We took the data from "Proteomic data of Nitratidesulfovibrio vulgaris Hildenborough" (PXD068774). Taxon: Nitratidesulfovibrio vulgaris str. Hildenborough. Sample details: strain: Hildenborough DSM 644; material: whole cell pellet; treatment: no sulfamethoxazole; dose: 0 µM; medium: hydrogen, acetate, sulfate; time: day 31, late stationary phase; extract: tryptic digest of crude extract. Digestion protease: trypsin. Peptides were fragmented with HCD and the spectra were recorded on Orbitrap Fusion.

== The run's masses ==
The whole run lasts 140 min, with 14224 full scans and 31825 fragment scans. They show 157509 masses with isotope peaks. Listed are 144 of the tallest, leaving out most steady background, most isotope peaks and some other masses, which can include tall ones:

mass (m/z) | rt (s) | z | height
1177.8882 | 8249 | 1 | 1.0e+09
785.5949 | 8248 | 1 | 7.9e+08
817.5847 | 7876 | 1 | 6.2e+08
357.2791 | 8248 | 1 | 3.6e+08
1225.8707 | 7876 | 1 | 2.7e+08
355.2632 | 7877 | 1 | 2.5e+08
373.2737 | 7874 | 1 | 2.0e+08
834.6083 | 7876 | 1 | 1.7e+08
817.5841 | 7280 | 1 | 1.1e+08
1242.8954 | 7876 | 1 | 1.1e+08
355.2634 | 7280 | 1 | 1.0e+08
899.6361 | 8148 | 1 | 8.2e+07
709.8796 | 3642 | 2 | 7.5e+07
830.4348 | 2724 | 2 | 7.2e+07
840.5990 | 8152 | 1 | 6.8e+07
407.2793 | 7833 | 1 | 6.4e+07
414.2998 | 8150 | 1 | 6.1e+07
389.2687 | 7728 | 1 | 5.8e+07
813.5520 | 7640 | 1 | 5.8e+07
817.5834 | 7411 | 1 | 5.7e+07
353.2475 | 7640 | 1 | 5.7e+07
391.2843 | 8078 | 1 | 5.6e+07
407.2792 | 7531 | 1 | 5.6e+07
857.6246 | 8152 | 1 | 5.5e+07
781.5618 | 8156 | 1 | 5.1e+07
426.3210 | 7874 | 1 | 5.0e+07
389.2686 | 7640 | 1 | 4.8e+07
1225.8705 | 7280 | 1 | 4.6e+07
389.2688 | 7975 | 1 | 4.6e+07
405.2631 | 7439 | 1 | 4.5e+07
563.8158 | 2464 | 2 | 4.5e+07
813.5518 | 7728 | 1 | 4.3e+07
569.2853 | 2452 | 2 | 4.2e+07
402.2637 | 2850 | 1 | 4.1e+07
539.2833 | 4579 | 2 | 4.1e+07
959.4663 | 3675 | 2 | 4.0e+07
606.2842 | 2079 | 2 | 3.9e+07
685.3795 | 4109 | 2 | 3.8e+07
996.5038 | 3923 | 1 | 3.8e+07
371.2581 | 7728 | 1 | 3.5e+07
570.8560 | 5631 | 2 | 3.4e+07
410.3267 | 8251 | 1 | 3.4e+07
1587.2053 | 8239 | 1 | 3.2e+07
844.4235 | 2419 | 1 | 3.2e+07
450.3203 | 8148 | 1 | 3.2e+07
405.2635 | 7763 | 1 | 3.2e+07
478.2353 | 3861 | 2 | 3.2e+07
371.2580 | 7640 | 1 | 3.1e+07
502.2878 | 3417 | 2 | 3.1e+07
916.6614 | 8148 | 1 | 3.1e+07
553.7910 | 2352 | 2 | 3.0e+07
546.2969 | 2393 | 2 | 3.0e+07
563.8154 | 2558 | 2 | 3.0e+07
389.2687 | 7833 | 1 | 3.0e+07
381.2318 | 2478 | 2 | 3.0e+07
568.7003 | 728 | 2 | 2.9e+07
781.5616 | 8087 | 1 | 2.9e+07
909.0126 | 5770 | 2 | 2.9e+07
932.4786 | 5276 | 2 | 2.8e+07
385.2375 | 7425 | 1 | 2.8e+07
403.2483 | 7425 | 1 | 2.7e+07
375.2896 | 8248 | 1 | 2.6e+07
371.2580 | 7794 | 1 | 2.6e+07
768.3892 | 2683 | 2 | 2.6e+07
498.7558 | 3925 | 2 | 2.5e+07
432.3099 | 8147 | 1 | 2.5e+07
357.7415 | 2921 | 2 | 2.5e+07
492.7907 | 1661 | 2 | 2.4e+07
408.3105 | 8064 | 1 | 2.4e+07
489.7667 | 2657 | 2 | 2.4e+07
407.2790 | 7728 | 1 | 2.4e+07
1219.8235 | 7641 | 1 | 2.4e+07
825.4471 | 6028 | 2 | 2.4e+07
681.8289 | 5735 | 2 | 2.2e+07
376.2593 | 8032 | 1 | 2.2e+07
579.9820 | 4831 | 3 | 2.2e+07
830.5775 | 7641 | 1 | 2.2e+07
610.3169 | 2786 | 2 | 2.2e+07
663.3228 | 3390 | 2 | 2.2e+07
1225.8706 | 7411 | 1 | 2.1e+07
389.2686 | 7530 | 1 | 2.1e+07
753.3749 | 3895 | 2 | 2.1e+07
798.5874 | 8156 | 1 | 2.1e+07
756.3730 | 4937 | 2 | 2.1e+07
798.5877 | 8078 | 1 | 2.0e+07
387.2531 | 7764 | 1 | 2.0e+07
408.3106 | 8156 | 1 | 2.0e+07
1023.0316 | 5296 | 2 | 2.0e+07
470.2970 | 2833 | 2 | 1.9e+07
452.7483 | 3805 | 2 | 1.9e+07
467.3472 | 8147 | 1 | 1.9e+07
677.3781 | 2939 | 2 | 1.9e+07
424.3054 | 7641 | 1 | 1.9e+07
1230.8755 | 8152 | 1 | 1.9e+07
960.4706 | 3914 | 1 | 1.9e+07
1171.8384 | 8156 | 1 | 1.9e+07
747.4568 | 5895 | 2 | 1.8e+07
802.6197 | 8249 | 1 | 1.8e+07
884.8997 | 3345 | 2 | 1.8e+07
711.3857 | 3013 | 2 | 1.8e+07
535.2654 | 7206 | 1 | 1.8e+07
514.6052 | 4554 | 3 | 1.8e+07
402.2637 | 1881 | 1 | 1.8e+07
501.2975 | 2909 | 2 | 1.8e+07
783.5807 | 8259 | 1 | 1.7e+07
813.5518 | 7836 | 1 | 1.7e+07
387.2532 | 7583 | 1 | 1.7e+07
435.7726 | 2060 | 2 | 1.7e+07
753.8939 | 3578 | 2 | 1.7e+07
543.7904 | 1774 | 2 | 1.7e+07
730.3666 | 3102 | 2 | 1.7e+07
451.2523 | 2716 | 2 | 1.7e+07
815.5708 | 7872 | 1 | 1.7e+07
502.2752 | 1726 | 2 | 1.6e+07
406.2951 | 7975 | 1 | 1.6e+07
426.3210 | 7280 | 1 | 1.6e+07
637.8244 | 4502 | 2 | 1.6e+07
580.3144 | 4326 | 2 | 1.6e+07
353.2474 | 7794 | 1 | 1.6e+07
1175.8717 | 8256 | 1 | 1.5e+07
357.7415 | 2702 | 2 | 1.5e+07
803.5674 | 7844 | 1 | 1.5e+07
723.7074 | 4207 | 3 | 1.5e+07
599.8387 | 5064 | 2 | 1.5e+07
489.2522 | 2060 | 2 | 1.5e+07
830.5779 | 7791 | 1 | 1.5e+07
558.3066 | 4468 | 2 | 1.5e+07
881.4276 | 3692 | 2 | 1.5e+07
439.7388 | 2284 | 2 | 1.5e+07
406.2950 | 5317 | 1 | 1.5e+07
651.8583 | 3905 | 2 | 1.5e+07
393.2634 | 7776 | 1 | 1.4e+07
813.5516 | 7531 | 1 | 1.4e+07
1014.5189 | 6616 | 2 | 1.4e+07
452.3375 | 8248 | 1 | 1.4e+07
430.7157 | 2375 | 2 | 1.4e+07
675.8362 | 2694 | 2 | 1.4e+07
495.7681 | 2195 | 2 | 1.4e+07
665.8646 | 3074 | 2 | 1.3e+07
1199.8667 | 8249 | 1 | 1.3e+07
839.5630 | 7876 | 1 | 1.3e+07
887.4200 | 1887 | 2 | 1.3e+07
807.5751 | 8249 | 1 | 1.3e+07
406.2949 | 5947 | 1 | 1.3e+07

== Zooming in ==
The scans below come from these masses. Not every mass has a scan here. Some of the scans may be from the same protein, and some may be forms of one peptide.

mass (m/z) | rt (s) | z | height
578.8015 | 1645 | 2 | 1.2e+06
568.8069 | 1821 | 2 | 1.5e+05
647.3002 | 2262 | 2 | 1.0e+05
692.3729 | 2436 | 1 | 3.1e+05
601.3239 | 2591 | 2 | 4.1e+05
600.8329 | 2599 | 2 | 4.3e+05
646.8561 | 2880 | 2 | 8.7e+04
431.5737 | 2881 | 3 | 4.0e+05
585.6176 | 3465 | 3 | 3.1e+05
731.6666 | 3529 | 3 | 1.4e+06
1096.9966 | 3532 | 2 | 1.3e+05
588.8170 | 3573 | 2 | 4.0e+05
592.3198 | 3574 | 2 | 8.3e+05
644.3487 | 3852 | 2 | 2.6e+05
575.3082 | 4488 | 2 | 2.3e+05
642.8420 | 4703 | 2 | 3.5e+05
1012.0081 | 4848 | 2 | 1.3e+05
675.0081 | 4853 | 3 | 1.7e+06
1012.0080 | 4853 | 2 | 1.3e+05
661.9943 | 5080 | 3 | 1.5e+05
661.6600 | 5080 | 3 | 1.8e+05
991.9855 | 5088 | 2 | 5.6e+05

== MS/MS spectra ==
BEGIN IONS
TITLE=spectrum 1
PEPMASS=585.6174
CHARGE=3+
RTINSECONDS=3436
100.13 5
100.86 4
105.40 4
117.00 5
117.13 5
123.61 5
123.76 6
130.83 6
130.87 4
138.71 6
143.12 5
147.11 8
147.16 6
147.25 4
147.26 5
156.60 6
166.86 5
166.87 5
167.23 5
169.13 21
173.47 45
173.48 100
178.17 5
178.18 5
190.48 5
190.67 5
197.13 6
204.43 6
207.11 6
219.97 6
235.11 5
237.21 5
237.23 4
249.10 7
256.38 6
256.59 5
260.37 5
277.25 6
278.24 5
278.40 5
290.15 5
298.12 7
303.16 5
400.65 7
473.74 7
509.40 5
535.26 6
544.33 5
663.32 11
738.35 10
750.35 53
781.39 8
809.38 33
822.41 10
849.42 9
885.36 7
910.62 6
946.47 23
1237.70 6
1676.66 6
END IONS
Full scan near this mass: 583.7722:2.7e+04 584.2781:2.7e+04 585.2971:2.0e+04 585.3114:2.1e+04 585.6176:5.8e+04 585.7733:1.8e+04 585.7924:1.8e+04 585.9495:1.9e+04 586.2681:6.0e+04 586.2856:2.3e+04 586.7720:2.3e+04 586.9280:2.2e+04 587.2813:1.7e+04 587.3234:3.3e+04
Call: EHATLEGAPVSGAAGEMK
Match confidence: 0.90
Peaks accounted for: 147.11 y1, 535.26 y5, 663.32 y7, 750.35 y8, 849.42 y9, 946.47 y10, 473.74 y10^2, 738.35 b7, 809.38 b8, 249.10 b2-H2O, 781.39 a8

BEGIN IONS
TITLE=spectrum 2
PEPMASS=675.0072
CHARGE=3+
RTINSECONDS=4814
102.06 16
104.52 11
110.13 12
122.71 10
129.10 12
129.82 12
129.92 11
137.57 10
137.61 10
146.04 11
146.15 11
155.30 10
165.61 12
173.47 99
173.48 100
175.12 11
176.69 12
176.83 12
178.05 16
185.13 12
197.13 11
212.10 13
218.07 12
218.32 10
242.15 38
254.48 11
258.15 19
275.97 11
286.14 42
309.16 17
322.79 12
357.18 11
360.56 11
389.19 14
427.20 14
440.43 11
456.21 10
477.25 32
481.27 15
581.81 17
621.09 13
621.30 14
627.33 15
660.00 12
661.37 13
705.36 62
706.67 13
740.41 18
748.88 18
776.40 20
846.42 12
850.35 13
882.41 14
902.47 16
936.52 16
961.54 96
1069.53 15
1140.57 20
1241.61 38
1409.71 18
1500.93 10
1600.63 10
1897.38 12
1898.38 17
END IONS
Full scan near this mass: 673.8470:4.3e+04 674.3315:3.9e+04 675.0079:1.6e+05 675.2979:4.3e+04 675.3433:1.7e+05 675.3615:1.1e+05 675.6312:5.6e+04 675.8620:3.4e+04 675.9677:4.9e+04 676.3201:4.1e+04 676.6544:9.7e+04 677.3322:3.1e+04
Call: DGLAGISPATADDVLTVHDR
Match confidence: 0.99
Peaks accounted for: 175.12 y1, 427.20 y3, 627.33 y5, 740.41 y6, 1140.57 y10, 1241.61 y11, 621.30 y11^2, 1409.71 y13, 705.36 y13^2, 748.88 y14^2, 286.14 b3, 357.18 b4, 1069.53 b12, 258.15 a3, 242.15 internal GLA, 456.21 internal PATAD

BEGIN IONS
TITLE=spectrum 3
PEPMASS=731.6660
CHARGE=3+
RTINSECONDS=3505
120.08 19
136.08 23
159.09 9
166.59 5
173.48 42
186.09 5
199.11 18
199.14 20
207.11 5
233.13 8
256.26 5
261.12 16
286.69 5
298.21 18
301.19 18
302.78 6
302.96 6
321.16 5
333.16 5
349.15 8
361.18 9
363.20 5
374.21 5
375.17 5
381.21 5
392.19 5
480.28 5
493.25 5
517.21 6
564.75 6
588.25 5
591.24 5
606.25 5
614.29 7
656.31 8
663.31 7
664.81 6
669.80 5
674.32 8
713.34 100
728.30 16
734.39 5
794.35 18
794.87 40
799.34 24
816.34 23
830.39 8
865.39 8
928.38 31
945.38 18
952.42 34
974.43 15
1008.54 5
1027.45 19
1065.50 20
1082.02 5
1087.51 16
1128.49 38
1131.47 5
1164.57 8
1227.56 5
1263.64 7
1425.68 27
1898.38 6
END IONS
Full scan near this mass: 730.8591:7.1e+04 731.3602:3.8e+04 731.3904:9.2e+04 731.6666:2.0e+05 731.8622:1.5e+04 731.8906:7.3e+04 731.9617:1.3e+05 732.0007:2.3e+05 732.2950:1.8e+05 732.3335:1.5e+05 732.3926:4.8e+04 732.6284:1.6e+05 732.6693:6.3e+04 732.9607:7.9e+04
Call: ASGGFNAYPTVTVEAHDDEGR
Match confidence: 0.99
Peaks accounted for: 361.18 y3, 591.24 y5, 728.30 y6, 799.34 y7, 928.38 y8, 1027.45 y9, 1128.49 y10, 564.75 y10^2, 1227.56 y11, 614.29 y11^2, 664.81 y12^2, 1425.68 y13, 713.34 y13^2, 794.87 y14^2, 830.39 y15^2, 865.39 b9, 1065.50 b11, 952.42 y17-NH3^2, 517.21 b6-NH3, 588.25 b7-NH3, 186.09 internal NA, 199.11 internal PT, 233.13 internal YP-CO, 261.12 internal YP, 333.16 internal FNA, 120.08 immonium F, 136.08 immonium Y
Another precursor seems to contribute: AYNQEPEAC[Carbamidomethyl]WEC[Carbamidomethyl]YSC[Carbamidomethyl]VK (3+, m/z 731.96): 349.15 b3, 493.25 y4, 606.25 b5, 656.31 y5, 816.34 y6, 945.38 y7, 1131.47 y8

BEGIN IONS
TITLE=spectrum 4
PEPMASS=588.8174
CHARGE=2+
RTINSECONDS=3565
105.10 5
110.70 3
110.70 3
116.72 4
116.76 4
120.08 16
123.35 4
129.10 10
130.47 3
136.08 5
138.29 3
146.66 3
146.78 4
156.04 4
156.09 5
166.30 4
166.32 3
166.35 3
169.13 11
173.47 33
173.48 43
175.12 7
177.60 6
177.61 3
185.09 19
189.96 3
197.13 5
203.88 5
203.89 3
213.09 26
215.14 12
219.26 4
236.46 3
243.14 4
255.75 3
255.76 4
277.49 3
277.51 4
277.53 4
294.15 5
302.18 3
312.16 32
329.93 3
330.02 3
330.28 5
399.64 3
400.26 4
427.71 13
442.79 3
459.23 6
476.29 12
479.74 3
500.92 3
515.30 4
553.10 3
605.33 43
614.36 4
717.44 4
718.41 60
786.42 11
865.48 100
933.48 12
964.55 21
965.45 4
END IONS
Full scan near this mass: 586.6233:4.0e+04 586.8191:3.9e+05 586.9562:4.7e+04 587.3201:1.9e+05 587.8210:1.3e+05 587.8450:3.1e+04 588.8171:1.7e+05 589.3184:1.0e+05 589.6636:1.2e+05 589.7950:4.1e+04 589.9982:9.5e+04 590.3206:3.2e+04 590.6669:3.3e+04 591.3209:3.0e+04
Call: DPVFIESTIR
Match confidence: 0.99
Peaks accounted for: 175.12 y1, 476.29 y4, 605.33 y5, 718.41 y6, 865.48 y7, 964.55 y8, 213.09 b2, 312.16 b3, 459.23 b4, 294.15 b3-H2O, 185.09 a2, 169.13 internal PV-CO, 197.13 internal PV, 215.14 internal TI, 243.14 internal IE, 120.08 immonium F

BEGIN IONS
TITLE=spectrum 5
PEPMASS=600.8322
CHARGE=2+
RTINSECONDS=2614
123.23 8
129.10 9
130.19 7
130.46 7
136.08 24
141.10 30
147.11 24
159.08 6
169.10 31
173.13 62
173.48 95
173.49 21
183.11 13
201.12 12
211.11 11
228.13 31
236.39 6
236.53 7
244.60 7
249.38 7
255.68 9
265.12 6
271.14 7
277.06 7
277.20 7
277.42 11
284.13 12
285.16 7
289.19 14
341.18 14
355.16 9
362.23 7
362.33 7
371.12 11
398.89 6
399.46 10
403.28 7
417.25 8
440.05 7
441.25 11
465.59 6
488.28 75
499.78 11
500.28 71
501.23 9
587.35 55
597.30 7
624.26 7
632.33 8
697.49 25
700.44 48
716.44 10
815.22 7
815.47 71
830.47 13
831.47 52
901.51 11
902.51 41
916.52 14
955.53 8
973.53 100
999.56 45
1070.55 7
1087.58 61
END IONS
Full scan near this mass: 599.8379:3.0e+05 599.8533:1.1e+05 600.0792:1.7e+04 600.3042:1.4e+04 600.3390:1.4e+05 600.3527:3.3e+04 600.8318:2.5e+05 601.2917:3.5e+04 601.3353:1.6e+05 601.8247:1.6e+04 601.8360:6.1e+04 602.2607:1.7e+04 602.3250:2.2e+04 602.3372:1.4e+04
Call: INGTDLVAQAAK
Match confidence: 0.99
Peaks accounted for: 147.11 y1, 289.19 y3, 417.25 y4, 488.28 y5, 587.35 y6, 700.44 y7, 815.47 y8, 916.52 y9, 973.53 y10, 1087.58 y11, 228.13 b2, 285.16 b3, 501.23 b5, 129.10 y1-H2O, 201.12 y2-NH3, 955.53 y10-H2O, 1070.55 y11-NH3, 211.11 b2-NH3, 597.30 b6-NH3, 159.08 internal GT, 271.14 internal AQA

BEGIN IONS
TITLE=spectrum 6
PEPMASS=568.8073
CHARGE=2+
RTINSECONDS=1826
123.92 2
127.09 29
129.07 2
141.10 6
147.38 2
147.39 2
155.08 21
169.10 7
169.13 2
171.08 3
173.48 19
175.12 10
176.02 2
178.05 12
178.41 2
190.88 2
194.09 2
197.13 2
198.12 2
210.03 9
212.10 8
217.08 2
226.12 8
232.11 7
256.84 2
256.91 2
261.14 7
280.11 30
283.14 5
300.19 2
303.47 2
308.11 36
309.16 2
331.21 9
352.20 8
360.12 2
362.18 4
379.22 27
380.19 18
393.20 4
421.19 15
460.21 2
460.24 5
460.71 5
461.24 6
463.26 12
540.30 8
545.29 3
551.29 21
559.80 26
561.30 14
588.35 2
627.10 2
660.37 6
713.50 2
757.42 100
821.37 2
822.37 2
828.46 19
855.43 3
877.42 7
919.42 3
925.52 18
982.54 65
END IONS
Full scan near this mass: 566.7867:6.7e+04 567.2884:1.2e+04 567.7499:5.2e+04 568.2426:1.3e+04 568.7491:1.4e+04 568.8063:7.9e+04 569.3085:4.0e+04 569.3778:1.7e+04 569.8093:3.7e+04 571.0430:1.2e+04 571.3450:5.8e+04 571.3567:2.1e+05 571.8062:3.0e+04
Call: GPGPAPVTEGVR
Match confidence: 0.99
Peaks accounted for: 175.12 y1, 331.21 y3, 561.30 y5, 660.37 y6, 757.42 y7, 379.22 y7^2, 828.46 y8, 925.52 y9, 463.26 y9^2, 982.54 y10, 540.30 y11^2, 155.08 b2, 212.10 b3, 309.16 b4, 380.19 b5, 194.09 b3-H2O, 362.18 b5-H2O, 127.09 a2, 352.20 a5, 559.80 precursor-H2O^2, 141.10 internal PA-CO, 169.10 internal PA, 169.13 internal PV-CO, 197.13 internal PV, 226.12 internal GPA

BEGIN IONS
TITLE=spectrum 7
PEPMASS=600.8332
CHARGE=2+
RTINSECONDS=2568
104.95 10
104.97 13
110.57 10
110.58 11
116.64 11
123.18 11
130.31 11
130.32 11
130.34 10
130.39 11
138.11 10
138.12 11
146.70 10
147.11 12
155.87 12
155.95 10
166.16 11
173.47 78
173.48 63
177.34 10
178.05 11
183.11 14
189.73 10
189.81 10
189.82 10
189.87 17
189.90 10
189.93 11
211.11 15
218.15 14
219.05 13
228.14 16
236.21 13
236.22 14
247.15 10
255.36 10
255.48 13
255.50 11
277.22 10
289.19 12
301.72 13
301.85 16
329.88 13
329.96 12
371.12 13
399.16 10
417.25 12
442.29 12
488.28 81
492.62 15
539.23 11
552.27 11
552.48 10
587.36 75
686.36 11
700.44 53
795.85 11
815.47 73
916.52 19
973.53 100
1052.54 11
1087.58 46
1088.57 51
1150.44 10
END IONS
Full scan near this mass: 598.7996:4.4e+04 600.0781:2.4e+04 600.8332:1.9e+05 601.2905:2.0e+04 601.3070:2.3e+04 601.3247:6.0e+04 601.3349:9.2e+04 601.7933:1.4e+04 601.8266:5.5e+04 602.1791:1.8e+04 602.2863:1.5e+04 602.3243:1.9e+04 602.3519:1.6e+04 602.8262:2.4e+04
The same precursor as scan 5. Recurring here: scan 5's y4, y5, y6, y7, y8, y9, y10 and y11.
Call: INGTDLVAQAAK
Match confidence: 0.99
Peaks accounted for: 147.11 y1, 218.15 y2, 289.19 y3, 417.25 y4, 488.28 y5, 587.36 y6, 700.44 y7, 815.47 y8, 916.52 y9, 973.53 y10, 1087.58 y11, 228.14 b2, 211.11 b2-NH3

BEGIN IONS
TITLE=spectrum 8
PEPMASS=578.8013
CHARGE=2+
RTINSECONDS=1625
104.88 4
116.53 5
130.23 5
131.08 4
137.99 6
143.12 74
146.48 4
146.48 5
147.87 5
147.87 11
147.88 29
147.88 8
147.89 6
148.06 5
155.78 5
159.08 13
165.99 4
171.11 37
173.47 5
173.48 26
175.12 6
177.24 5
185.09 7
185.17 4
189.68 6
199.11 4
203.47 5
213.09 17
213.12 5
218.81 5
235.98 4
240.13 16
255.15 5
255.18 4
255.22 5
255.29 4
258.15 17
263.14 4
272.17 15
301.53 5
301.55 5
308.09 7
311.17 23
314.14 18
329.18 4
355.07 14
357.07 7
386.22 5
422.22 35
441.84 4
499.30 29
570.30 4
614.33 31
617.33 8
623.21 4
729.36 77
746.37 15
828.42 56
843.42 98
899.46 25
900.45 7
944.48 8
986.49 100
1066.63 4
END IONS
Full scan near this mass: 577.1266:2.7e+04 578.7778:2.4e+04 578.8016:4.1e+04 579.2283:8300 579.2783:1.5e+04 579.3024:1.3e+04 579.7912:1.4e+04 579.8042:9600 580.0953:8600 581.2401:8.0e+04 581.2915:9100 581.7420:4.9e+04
Call: AVSAVDDINPR
Match confidence: 0.99
Peaks accounted for: 175.12 y1, 272.17 y2, 386.22 y3, 499.30 y4, 614.33 y5, 729.36 y6, 828.42 y7, 899.46 y8, 986.49 y9, 171.11 b2, 258.15 b3, 329.18 b4, 255.15 y2-NH3, 240.13 b3-H2O, 311.17 b4-H2O, 143.12 a2, 131.08 internal SA-CO, 159.08 internal SA
Another precursor seems to contribute: DPTPEEIAER (2+, m/z 578.78): 213.09 b2, 314.14 b3, 617.33 y5, 746.37 y6, 843.42 y7, 944.48 y8

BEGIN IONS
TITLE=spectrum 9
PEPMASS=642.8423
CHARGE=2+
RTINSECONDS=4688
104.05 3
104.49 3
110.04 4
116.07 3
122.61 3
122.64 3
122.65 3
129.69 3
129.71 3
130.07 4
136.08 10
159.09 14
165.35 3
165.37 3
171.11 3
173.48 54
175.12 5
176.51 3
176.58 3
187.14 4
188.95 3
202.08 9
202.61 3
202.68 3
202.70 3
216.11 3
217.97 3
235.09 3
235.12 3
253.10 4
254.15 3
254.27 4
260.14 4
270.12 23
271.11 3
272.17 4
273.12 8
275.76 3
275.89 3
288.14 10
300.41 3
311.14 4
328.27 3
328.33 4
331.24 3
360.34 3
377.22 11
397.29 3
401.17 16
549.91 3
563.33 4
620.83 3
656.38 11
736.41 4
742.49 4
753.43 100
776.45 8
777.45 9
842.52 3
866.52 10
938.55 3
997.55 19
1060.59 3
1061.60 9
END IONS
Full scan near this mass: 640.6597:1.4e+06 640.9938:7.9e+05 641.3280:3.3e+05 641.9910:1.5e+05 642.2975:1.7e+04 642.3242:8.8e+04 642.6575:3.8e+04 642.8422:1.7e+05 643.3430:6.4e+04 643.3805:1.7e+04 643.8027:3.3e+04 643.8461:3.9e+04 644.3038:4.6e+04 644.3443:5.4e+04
Call: WTMLPPEAALR
Match confidence: 0.99
Peaks accounted for: 175.12 y1, 656.38 y6, 753.43 y7, 377.22 y7^2, 866.52 y8, 997.55 y9, 288.14 b2, 736.41 y7-NH3, 270.12 b2-H2O, 401.17 b3-H2O, 260.14 a2, 104.05 immonium M, 159.09 immonium W

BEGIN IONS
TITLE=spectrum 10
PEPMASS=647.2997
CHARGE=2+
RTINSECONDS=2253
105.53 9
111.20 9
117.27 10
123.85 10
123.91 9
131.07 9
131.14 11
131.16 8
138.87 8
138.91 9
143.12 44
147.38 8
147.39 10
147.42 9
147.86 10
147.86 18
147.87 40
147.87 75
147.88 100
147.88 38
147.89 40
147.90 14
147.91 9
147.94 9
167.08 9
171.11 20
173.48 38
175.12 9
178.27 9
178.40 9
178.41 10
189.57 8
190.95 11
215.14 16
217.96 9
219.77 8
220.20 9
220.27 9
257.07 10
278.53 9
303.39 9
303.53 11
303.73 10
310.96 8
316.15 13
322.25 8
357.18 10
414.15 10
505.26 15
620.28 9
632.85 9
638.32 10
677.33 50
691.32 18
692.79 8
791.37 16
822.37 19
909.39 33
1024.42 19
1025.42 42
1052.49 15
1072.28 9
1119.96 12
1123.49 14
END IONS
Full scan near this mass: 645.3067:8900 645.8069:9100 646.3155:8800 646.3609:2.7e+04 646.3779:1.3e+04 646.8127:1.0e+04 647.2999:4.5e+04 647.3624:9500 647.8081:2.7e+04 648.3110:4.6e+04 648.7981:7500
Call: AVVDSMADC[Carbamidomethyl]VAR
Match confidence: 0.99
Peaks accounted for: 175.12 y1, 505.26 y4, 620.28 y5, 691.32 y6, 822.37 y7, 909.39 y8, 1024.42 y9, 1123.49 y10, 171.11 b2, 143.12 a2

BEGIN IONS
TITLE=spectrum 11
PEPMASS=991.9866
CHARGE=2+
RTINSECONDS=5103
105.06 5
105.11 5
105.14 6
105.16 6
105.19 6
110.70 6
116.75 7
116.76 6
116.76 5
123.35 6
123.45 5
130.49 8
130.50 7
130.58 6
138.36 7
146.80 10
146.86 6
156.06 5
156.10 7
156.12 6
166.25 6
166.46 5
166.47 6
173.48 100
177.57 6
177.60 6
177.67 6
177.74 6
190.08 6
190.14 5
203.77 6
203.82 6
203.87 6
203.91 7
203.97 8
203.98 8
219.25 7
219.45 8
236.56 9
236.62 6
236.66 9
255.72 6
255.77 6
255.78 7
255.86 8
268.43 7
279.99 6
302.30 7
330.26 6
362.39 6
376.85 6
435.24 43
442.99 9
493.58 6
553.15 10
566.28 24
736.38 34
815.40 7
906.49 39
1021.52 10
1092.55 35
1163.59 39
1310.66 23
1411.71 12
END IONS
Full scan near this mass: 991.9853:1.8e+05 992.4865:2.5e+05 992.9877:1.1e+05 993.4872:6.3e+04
Call: LEQGGSTFAADGIGIMPYR
Match confidence: 0.99
Peaks accounted for: 435.24 y3, 566.28 y4, 736.38 y6, 906.49 y8, 1021.52 y9, 1092.55 y10, 1163.59 y11, 1310.66 y12, 1411.71 y13

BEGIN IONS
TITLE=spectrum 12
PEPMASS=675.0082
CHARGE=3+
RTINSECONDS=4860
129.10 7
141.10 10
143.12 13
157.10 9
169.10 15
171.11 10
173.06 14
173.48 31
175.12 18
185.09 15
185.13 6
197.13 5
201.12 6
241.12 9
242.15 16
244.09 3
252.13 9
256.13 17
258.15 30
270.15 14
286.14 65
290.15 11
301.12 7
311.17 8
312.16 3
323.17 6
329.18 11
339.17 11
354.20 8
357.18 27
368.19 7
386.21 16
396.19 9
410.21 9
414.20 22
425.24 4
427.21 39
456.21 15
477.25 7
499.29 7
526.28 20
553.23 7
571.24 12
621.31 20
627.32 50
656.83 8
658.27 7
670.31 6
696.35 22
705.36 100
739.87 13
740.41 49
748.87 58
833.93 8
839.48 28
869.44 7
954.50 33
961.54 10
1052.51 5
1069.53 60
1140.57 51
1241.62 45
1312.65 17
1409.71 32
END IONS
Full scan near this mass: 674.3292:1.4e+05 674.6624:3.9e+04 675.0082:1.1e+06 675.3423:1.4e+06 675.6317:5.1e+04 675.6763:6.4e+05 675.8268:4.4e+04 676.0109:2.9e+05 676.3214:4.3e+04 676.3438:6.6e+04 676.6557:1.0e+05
Same precursor as scan 2. Recurring here: scan 2's y5, y6, y10, y11, y11^2, y13, y13^2 and y14^2.
Call: DGLAGISPATADDVLTVHDR
Match confidence: 0.99
Peaks accounted for: 175.12 y1, 290.15 y2, 427.21 y3, 526.28 y4, 627.32 y5, 740.41 y6, 839.48 y7, 1140.57 y10, 1241.62 y11, 621.31 y11^2, 1312.65 y12, 656.83 y12^2, 1409.71 y13, 705.36 y13^2, 748.87 y14^2, 833.93 y16^2, 869.44 y17^2, 173.06 b2, 286.14 b3, 357.18 b4, 414.20 b5, 1069.53 b12, 1052.51 y9-NH3, 696.35 y13-H2O^2, 739.87 y14-H2O^2, 339.17 b4-H2O, 396.19 b5-H2O, 258.15 a3, 329.18 a4, 386.21 a5, 141.10 internal PA-CO, 143.12 internal GL-CO, 157.10 internal SP-CO, 169.10 internal PA, 171.11 internal GL, 185.09 internal SP, 185.13 internal LA, 201.12 internal IS, 242.15 internal GLA, 252.13 internal PAT-H2O, 256.13 internal SPA, 270.15 internal PAT, 456.21 internal PATAD

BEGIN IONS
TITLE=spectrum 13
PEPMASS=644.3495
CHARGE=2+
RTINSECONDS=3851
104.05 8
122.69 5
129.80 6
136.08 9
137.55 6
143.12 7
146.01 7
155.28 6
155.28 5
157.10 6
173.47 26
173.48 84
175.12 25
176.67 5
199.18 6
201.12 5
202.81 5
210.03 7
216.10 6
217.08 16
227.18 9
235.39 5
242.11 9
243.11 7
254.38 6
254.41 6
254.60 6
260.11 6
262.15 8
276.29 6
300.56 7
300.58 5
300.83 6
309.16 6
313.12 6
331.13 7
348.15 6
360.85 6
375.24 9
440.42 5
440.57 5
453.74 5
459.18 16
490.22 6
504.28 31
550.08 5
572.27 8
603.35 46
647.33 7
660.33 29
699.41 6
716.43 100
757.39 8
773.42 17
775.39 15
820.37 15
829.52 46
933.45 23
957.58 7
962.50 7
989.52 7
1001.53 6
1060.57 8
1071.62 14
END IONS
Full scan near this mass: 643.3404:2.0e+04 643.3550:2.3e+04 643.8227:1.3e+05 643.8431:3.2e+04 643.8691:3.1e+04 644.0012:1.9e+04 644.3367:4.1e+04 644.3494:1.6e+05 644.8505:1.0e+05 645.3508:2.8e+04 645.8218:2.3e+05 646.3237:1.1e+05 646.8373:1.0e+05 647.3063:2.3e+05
Call: TDNQLLVELSR
Match confidence: 0.99
Peaks accounted for: 175.12 y1, 262.15 y2, 375.24 y3, 504.28 y4, 603.35 y5, 716.43 y6, 829.52 y7, 957.58 y8, 1071.62 y9, 217.08 b2, 331.13 b3, 459.18 b4, 572.27 b5, 313.12 b3-H2O, 199.18 internal LL-CO, 201.12 internal LS, 227.18 internal LL, 243.11 internal NQ

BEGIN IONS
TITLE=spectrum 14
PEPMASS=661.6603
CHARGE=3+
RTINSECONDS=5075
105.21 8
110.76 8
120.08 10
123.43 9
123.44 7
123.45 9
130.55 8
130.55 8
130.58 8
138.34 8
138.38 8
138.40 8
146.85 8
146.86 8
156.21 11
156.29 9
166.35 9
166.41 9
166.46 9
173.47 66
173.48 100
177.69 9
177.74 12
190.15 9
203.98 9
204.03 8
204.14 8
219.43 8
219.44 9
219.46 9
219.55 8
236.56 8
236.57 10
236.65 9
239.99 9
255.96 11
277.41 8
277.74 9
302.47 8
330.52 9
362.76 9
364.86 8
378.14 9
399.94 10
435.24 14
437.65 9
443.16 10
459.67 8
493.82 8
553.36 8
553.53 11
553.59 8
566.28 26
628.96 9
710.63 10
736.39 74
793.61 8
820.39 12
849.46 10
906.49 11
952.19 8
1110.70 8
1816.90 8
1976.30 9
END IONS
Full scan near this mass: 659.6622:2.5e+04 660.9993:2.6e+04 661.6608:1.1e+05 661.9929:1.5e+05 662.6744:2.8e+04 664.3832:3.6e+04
Same neutral mass as scan 11, at another charge and at about the same time. The peaks in common include scan 11's y3, y4, y6 and y8.
Call: LEQGGSTFAADGIGIMPYR
Match confidence: 0.90
Peaks accounted for: 435.24 y3, 566.28 y4, 736.39 y6, 849.46 y7, 906.49 y8, 820.39 b8, 120.08 immonium F

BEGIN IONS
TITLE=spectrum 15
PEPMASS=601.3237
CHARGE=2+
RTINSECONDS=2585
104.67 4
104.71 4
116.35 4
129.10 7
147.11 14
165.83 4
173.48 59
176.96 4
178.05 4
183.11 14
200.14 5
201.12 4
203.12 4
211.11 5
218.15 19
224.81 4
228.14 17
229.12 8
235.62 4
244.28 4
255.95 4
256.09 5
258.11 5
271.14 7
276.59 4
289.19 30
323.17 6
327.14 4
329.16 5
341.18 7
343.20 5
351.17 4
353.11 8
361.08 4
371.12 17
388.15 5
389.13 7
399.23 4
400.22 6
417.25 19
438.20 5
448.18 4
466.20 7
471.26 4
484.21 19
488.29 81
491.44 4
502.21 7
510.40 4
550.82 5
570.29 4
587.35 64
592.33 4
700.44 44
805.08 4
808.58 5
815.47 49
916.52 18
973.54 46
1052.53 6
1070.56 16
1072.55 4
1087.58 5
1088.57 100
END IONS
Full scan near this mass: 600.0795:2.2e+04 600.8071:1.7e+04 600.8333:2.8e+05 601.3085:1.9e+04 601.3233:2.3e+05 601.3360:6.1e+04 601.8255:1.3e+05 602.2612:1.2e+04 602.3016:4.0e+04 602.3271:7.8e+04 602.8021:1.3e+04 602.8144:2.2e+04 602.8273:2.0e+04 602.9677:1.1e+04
Against scan 7, this peptide measures about 0.98 Da heavier. The peaks in common include that scan's y3, y4, y5, y6, y7, y8, y9 and y10. Shifted by that mass: scan 7's b2 to 229.12, y11 to 1088.57.
Call: IN[Deamidated]GTDLVAQAAK
Match confidence: 0.98
Peaks accounted for: 147.11 y1, 218.15 y2, 289.19 y3, 417.25 y4, 488.29 y5, 587.35 y6, 700.44 y7, 815.47 y8, 916.52 y9, 973.54 y10, 1088.57 y11, 229.12 b2, 502.21 b5, 129.10 y1-H2O, 200.14 y2-H2O, 400.22 y4-NH3, 471.26 y5-NH3, 399.23 y8-H2O^2, 1070.56 y11-H2O, 211.11 b2-H2O, 484.21 b5-H2O, 201.12 a2, 592.33 precursor-H2O^2, 271.14 internal AQA, 389.13 internal N[Deamidated]GTD

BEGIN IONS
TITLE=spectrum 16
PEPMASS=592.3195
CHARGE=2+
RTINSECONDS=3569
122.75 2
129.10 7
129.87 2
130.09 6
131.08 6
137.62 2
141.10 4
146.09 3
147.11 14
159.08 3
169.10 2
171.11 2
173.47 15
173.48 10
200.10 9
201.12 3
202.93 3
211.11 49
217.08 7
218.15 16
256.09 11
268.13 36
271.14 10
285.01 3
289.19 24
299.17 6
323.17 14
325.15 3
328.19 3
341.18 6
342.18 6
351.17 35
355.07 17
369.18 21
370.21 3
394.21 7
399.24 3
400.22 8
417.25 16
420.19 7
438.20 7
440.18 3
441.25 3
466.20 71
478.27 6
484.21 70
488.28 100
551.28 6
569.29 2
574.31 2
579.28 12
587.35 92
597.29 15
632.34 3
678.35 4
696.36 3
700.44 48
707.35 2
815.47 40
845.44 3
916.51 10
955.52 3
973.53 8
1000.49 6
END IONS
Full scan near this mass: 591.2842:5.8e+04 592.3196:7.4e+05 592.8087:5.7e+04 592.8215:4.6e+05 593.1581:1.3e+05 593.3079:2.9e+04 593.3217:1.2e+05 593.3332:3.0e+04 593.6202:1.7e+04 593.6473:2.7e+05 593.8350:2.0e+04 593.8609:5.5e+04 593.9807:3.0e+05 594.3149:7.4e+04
Compared with scan 5, the neutral mass is about 17.03 Da lighter. Shared peaks include that scan's y3, y4, y5, y6, y7, y8, y9 and y10. Shifted by that mass: that scan's b2 to 211.11, b3 to 268.13, b5 to 484.21.
Call: IN[Ammonia-loss]GTDLVAQAAK
Match confidence: 0.75
Peaks accounted for: 147.11 y1, 218.15 y2, 289.19 y3, 417.25 y4, 488.28 y5, 587.35 y6, 700.44 y7, 815.47 y8, 916.51 y9, 973.53 y10, 211.11 b2, 268.13 b3, 369.18 b4, 484.21 b5, 597.29 b6, 696.36 b7, 129.10 y1-H2O, 130.09 y1-NH3, 201.12 y2-NH3, 399.24 y4-H2O, 400.22 y4-NH3, 955.52 y10-H2O, 478.27 y10-H2O^2, 351.17 b4-H2O, 466.20 b5-H2O, 579.28 b6-H2O, 678.35 b7-H2O, 341.18 a4, 569.29 a6, 131.08 internal GT-CO, 159.08 internal GT, 171.11 internal VA, 200.10 internal AQ, 217.08 internal TD, 256.09 internal N[Ammonia-loss]GT, 271.14 internal AQA, 299.17 internal VAQ, 328.19 internal DLV, 342.18 internal AQAA, 370.21 internal VAQA

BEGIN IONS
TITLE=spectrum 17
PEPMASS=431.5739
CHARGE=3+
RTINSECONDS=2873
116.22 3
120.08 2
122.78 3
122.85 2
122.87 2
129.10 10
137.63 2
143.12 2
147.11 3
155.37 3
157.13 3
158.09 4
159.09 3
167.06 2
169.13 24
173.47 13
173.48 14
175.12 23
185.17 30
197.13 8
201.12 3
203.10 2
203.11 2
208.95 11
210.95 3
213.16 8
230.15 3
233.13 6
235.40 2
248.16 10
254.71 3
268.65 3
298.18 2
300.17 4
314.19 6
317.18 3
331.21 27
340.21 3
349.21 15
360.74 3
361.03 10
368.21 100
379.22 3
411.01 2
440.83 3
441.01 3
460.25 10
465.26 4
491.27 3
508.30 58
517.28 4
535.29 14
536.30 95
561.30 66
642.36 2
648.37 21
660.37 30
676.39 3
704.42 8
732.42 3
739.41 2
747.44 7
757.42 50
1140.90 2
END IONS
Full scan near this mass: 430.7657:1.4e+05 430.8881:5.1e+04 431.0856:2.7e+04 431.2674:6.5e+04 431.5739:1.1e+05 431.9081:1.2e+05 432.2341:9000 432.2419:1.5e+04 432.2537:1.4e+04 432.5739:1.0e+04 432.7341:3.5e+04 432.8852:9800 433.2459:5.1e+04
Relative to scan 6, the neutral mass is about 156.10 Da heavier. The peaks in common include that scan's y1, y3, y5, y6, y7 and y7^2. Shifted by that mass: scan 6's b3 to 368.21 (b4 here), b4 to 465.26 (b5 here), b5 to 536.30 (b6 here).
Call: RGPGPAPVTEGVR
Match confidence: 0.99
Peaks accounted for: 175.12 y1, 331.21 y3, 460.25 y4, 561.30 y5, 660.37 y6, 757.42 y7, 379.22 y7^2, 368.21 b4, 465.26 b5, 233.13 b5^2, 536.30 b6, 268.65 b6^2, 317.18 b7^2, 732.42 b8, 158.09 y1-NH3, 314.19 y3-NH3, 642.36 y6-H2O, 739.41 y7-H2O, 340.21 a4, 508.30 a6, 704.42 a8, 169.13 internal PV-CO, 197.13 internal PV, 201.12 internal VT, 298.18 internal PVT

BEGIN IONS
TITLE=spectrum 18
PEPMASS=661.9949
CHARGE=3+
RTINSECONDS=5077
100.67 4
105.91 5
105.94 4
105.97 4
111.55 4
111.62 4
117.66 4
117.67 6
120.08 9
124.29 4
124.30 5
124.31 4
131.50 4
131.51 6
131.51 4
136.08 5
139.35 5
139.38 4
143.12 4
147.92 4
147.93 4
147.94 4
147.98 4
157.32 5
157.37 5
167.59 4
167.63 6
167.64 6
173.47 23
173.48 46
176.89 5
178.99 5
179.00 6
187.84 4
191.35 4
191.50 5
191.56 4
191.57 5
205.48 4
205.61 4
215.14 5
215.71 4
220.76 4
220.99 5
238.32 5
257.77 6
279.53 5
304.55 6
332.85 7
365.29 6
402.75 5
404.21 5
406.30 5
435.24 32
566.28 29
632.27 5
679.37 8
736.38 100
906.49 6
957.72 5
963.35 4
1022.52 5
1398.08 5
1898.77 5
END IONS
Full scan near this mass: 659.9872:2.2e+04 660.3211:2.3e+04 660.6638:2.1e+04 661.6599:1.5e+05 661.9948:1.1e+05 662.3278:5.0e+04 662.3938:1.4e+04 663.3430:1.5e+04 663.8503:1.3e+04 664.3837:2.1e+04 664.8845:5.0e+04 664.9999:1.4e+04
Call: LEQGGSTFAADGIGIMPYR isolated at M+1
Match confidence: 0.90
Peaks accounted for: 435.24 y3, 566.28 y4, 679.37 y5, 736.38 y6, 906.49 y8, 215.14 a2, 120.08 immonium F, 136.08 immonium Y

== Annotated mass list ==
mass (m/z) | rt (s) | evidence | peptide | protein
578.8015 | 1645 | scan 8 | AVSAVDDINPR | Cytochrome c family protein (Q728W9)
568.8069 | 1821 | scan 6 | GPGPAPVTEGVR | Cytochrome c family protein (Q728W9)
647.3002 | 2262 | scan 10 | AVVDSMADC[Carbamidomethyl]VAR | Transcriptional regulator, GntR family (Q728F9)
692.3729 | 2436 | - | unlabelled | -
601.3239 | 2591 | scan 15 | IN[Deamidated]GTDLVAQAAK | Cytochrome c family protein (Q728W9)
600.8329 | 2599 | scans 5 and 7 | INGTDLVAQAAK | Cytochrome c family protein (Q728W9)
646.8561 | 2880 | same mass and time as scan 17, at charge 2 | RGPGPAPVTEGVR | Cytochrome c family protein (Q728W9)
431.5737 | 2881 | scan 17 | RGPGPAPVTEGVR | Cytochrome c family protein (Q728W9)
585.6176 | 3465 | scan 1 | EHATLEGAPVSGAAGEMK | Cytochrome c family protein (Q728W9)
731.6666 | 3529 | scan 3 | ASGGFNAYPTVTVEAHDDEGR | Cytochrome c family protein (Q728W9)
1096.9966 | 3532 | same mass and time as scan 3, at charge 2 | ASGGFNAYPTVTVEAHDDEGR | Cytochrome c family protein (Q728W9)
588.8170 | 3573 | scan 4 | DPVFIESTIR | Transcriptional regulator, GntR family (Q728F9)
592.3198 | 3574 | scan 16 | IN[Ammonia-loss]GTDLVAQAAK (uncertain) | Cytochrome c family protein (Q728W9), if the peptide is right
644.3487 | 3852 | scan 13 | TDNQLLVELSR | Transcriptional regulator, GntR family (Q728F9)
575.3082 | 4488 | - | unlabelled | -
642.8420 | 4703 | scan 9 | WTMLPPEAALR | Cytochrome c family protein (Q728W9)
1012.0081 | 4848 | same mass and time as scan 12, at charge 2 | DGLAGISPATADDVLTVHDR | Cytochrome c family protein (Q728W9)
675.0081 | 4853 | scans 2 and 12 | DGLAGISPATADDVLTVHDR | Cytochrome c family protein (Q728W9)
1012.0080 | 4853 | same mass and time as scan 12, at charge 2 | DGLAGISPATADDVLTVHDR | Cytochrome c family protein (Q728W9)
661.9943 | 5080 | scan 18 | LEQGGSTFAADGIGIMPYR isolated at M+1 | Cytochrome c family protein (Q728W9)
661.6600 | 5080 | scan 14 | LEQGGSTFAADGIGIMPYR | Cytochrome c family protein (Q728W9)
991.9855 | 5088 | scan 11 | LEQGGSTFAADGIGIMPYR | Cytochrome c family protein (Q728W9)

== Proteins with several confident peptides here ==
- Scans 1, 2, 3, 5, 6, 7, 8, 9, 11, 12, 14, 15, 17 and 18: 9 peptides of Cytochrome c family protein (DVU_2483, Q728W9). These scans cover residues 95-105, 111-123, 131-188, 216-247 and 350-360 of its 581 residues. Scan 16 may belong here too.
- Scans 4, 10 and 13: 3 peptides of Transcriptional regulator, GntR family (DVU_2644, Q728F9). These scans cover residues 111-122, 144-154 and 193-202 of its 223 residues.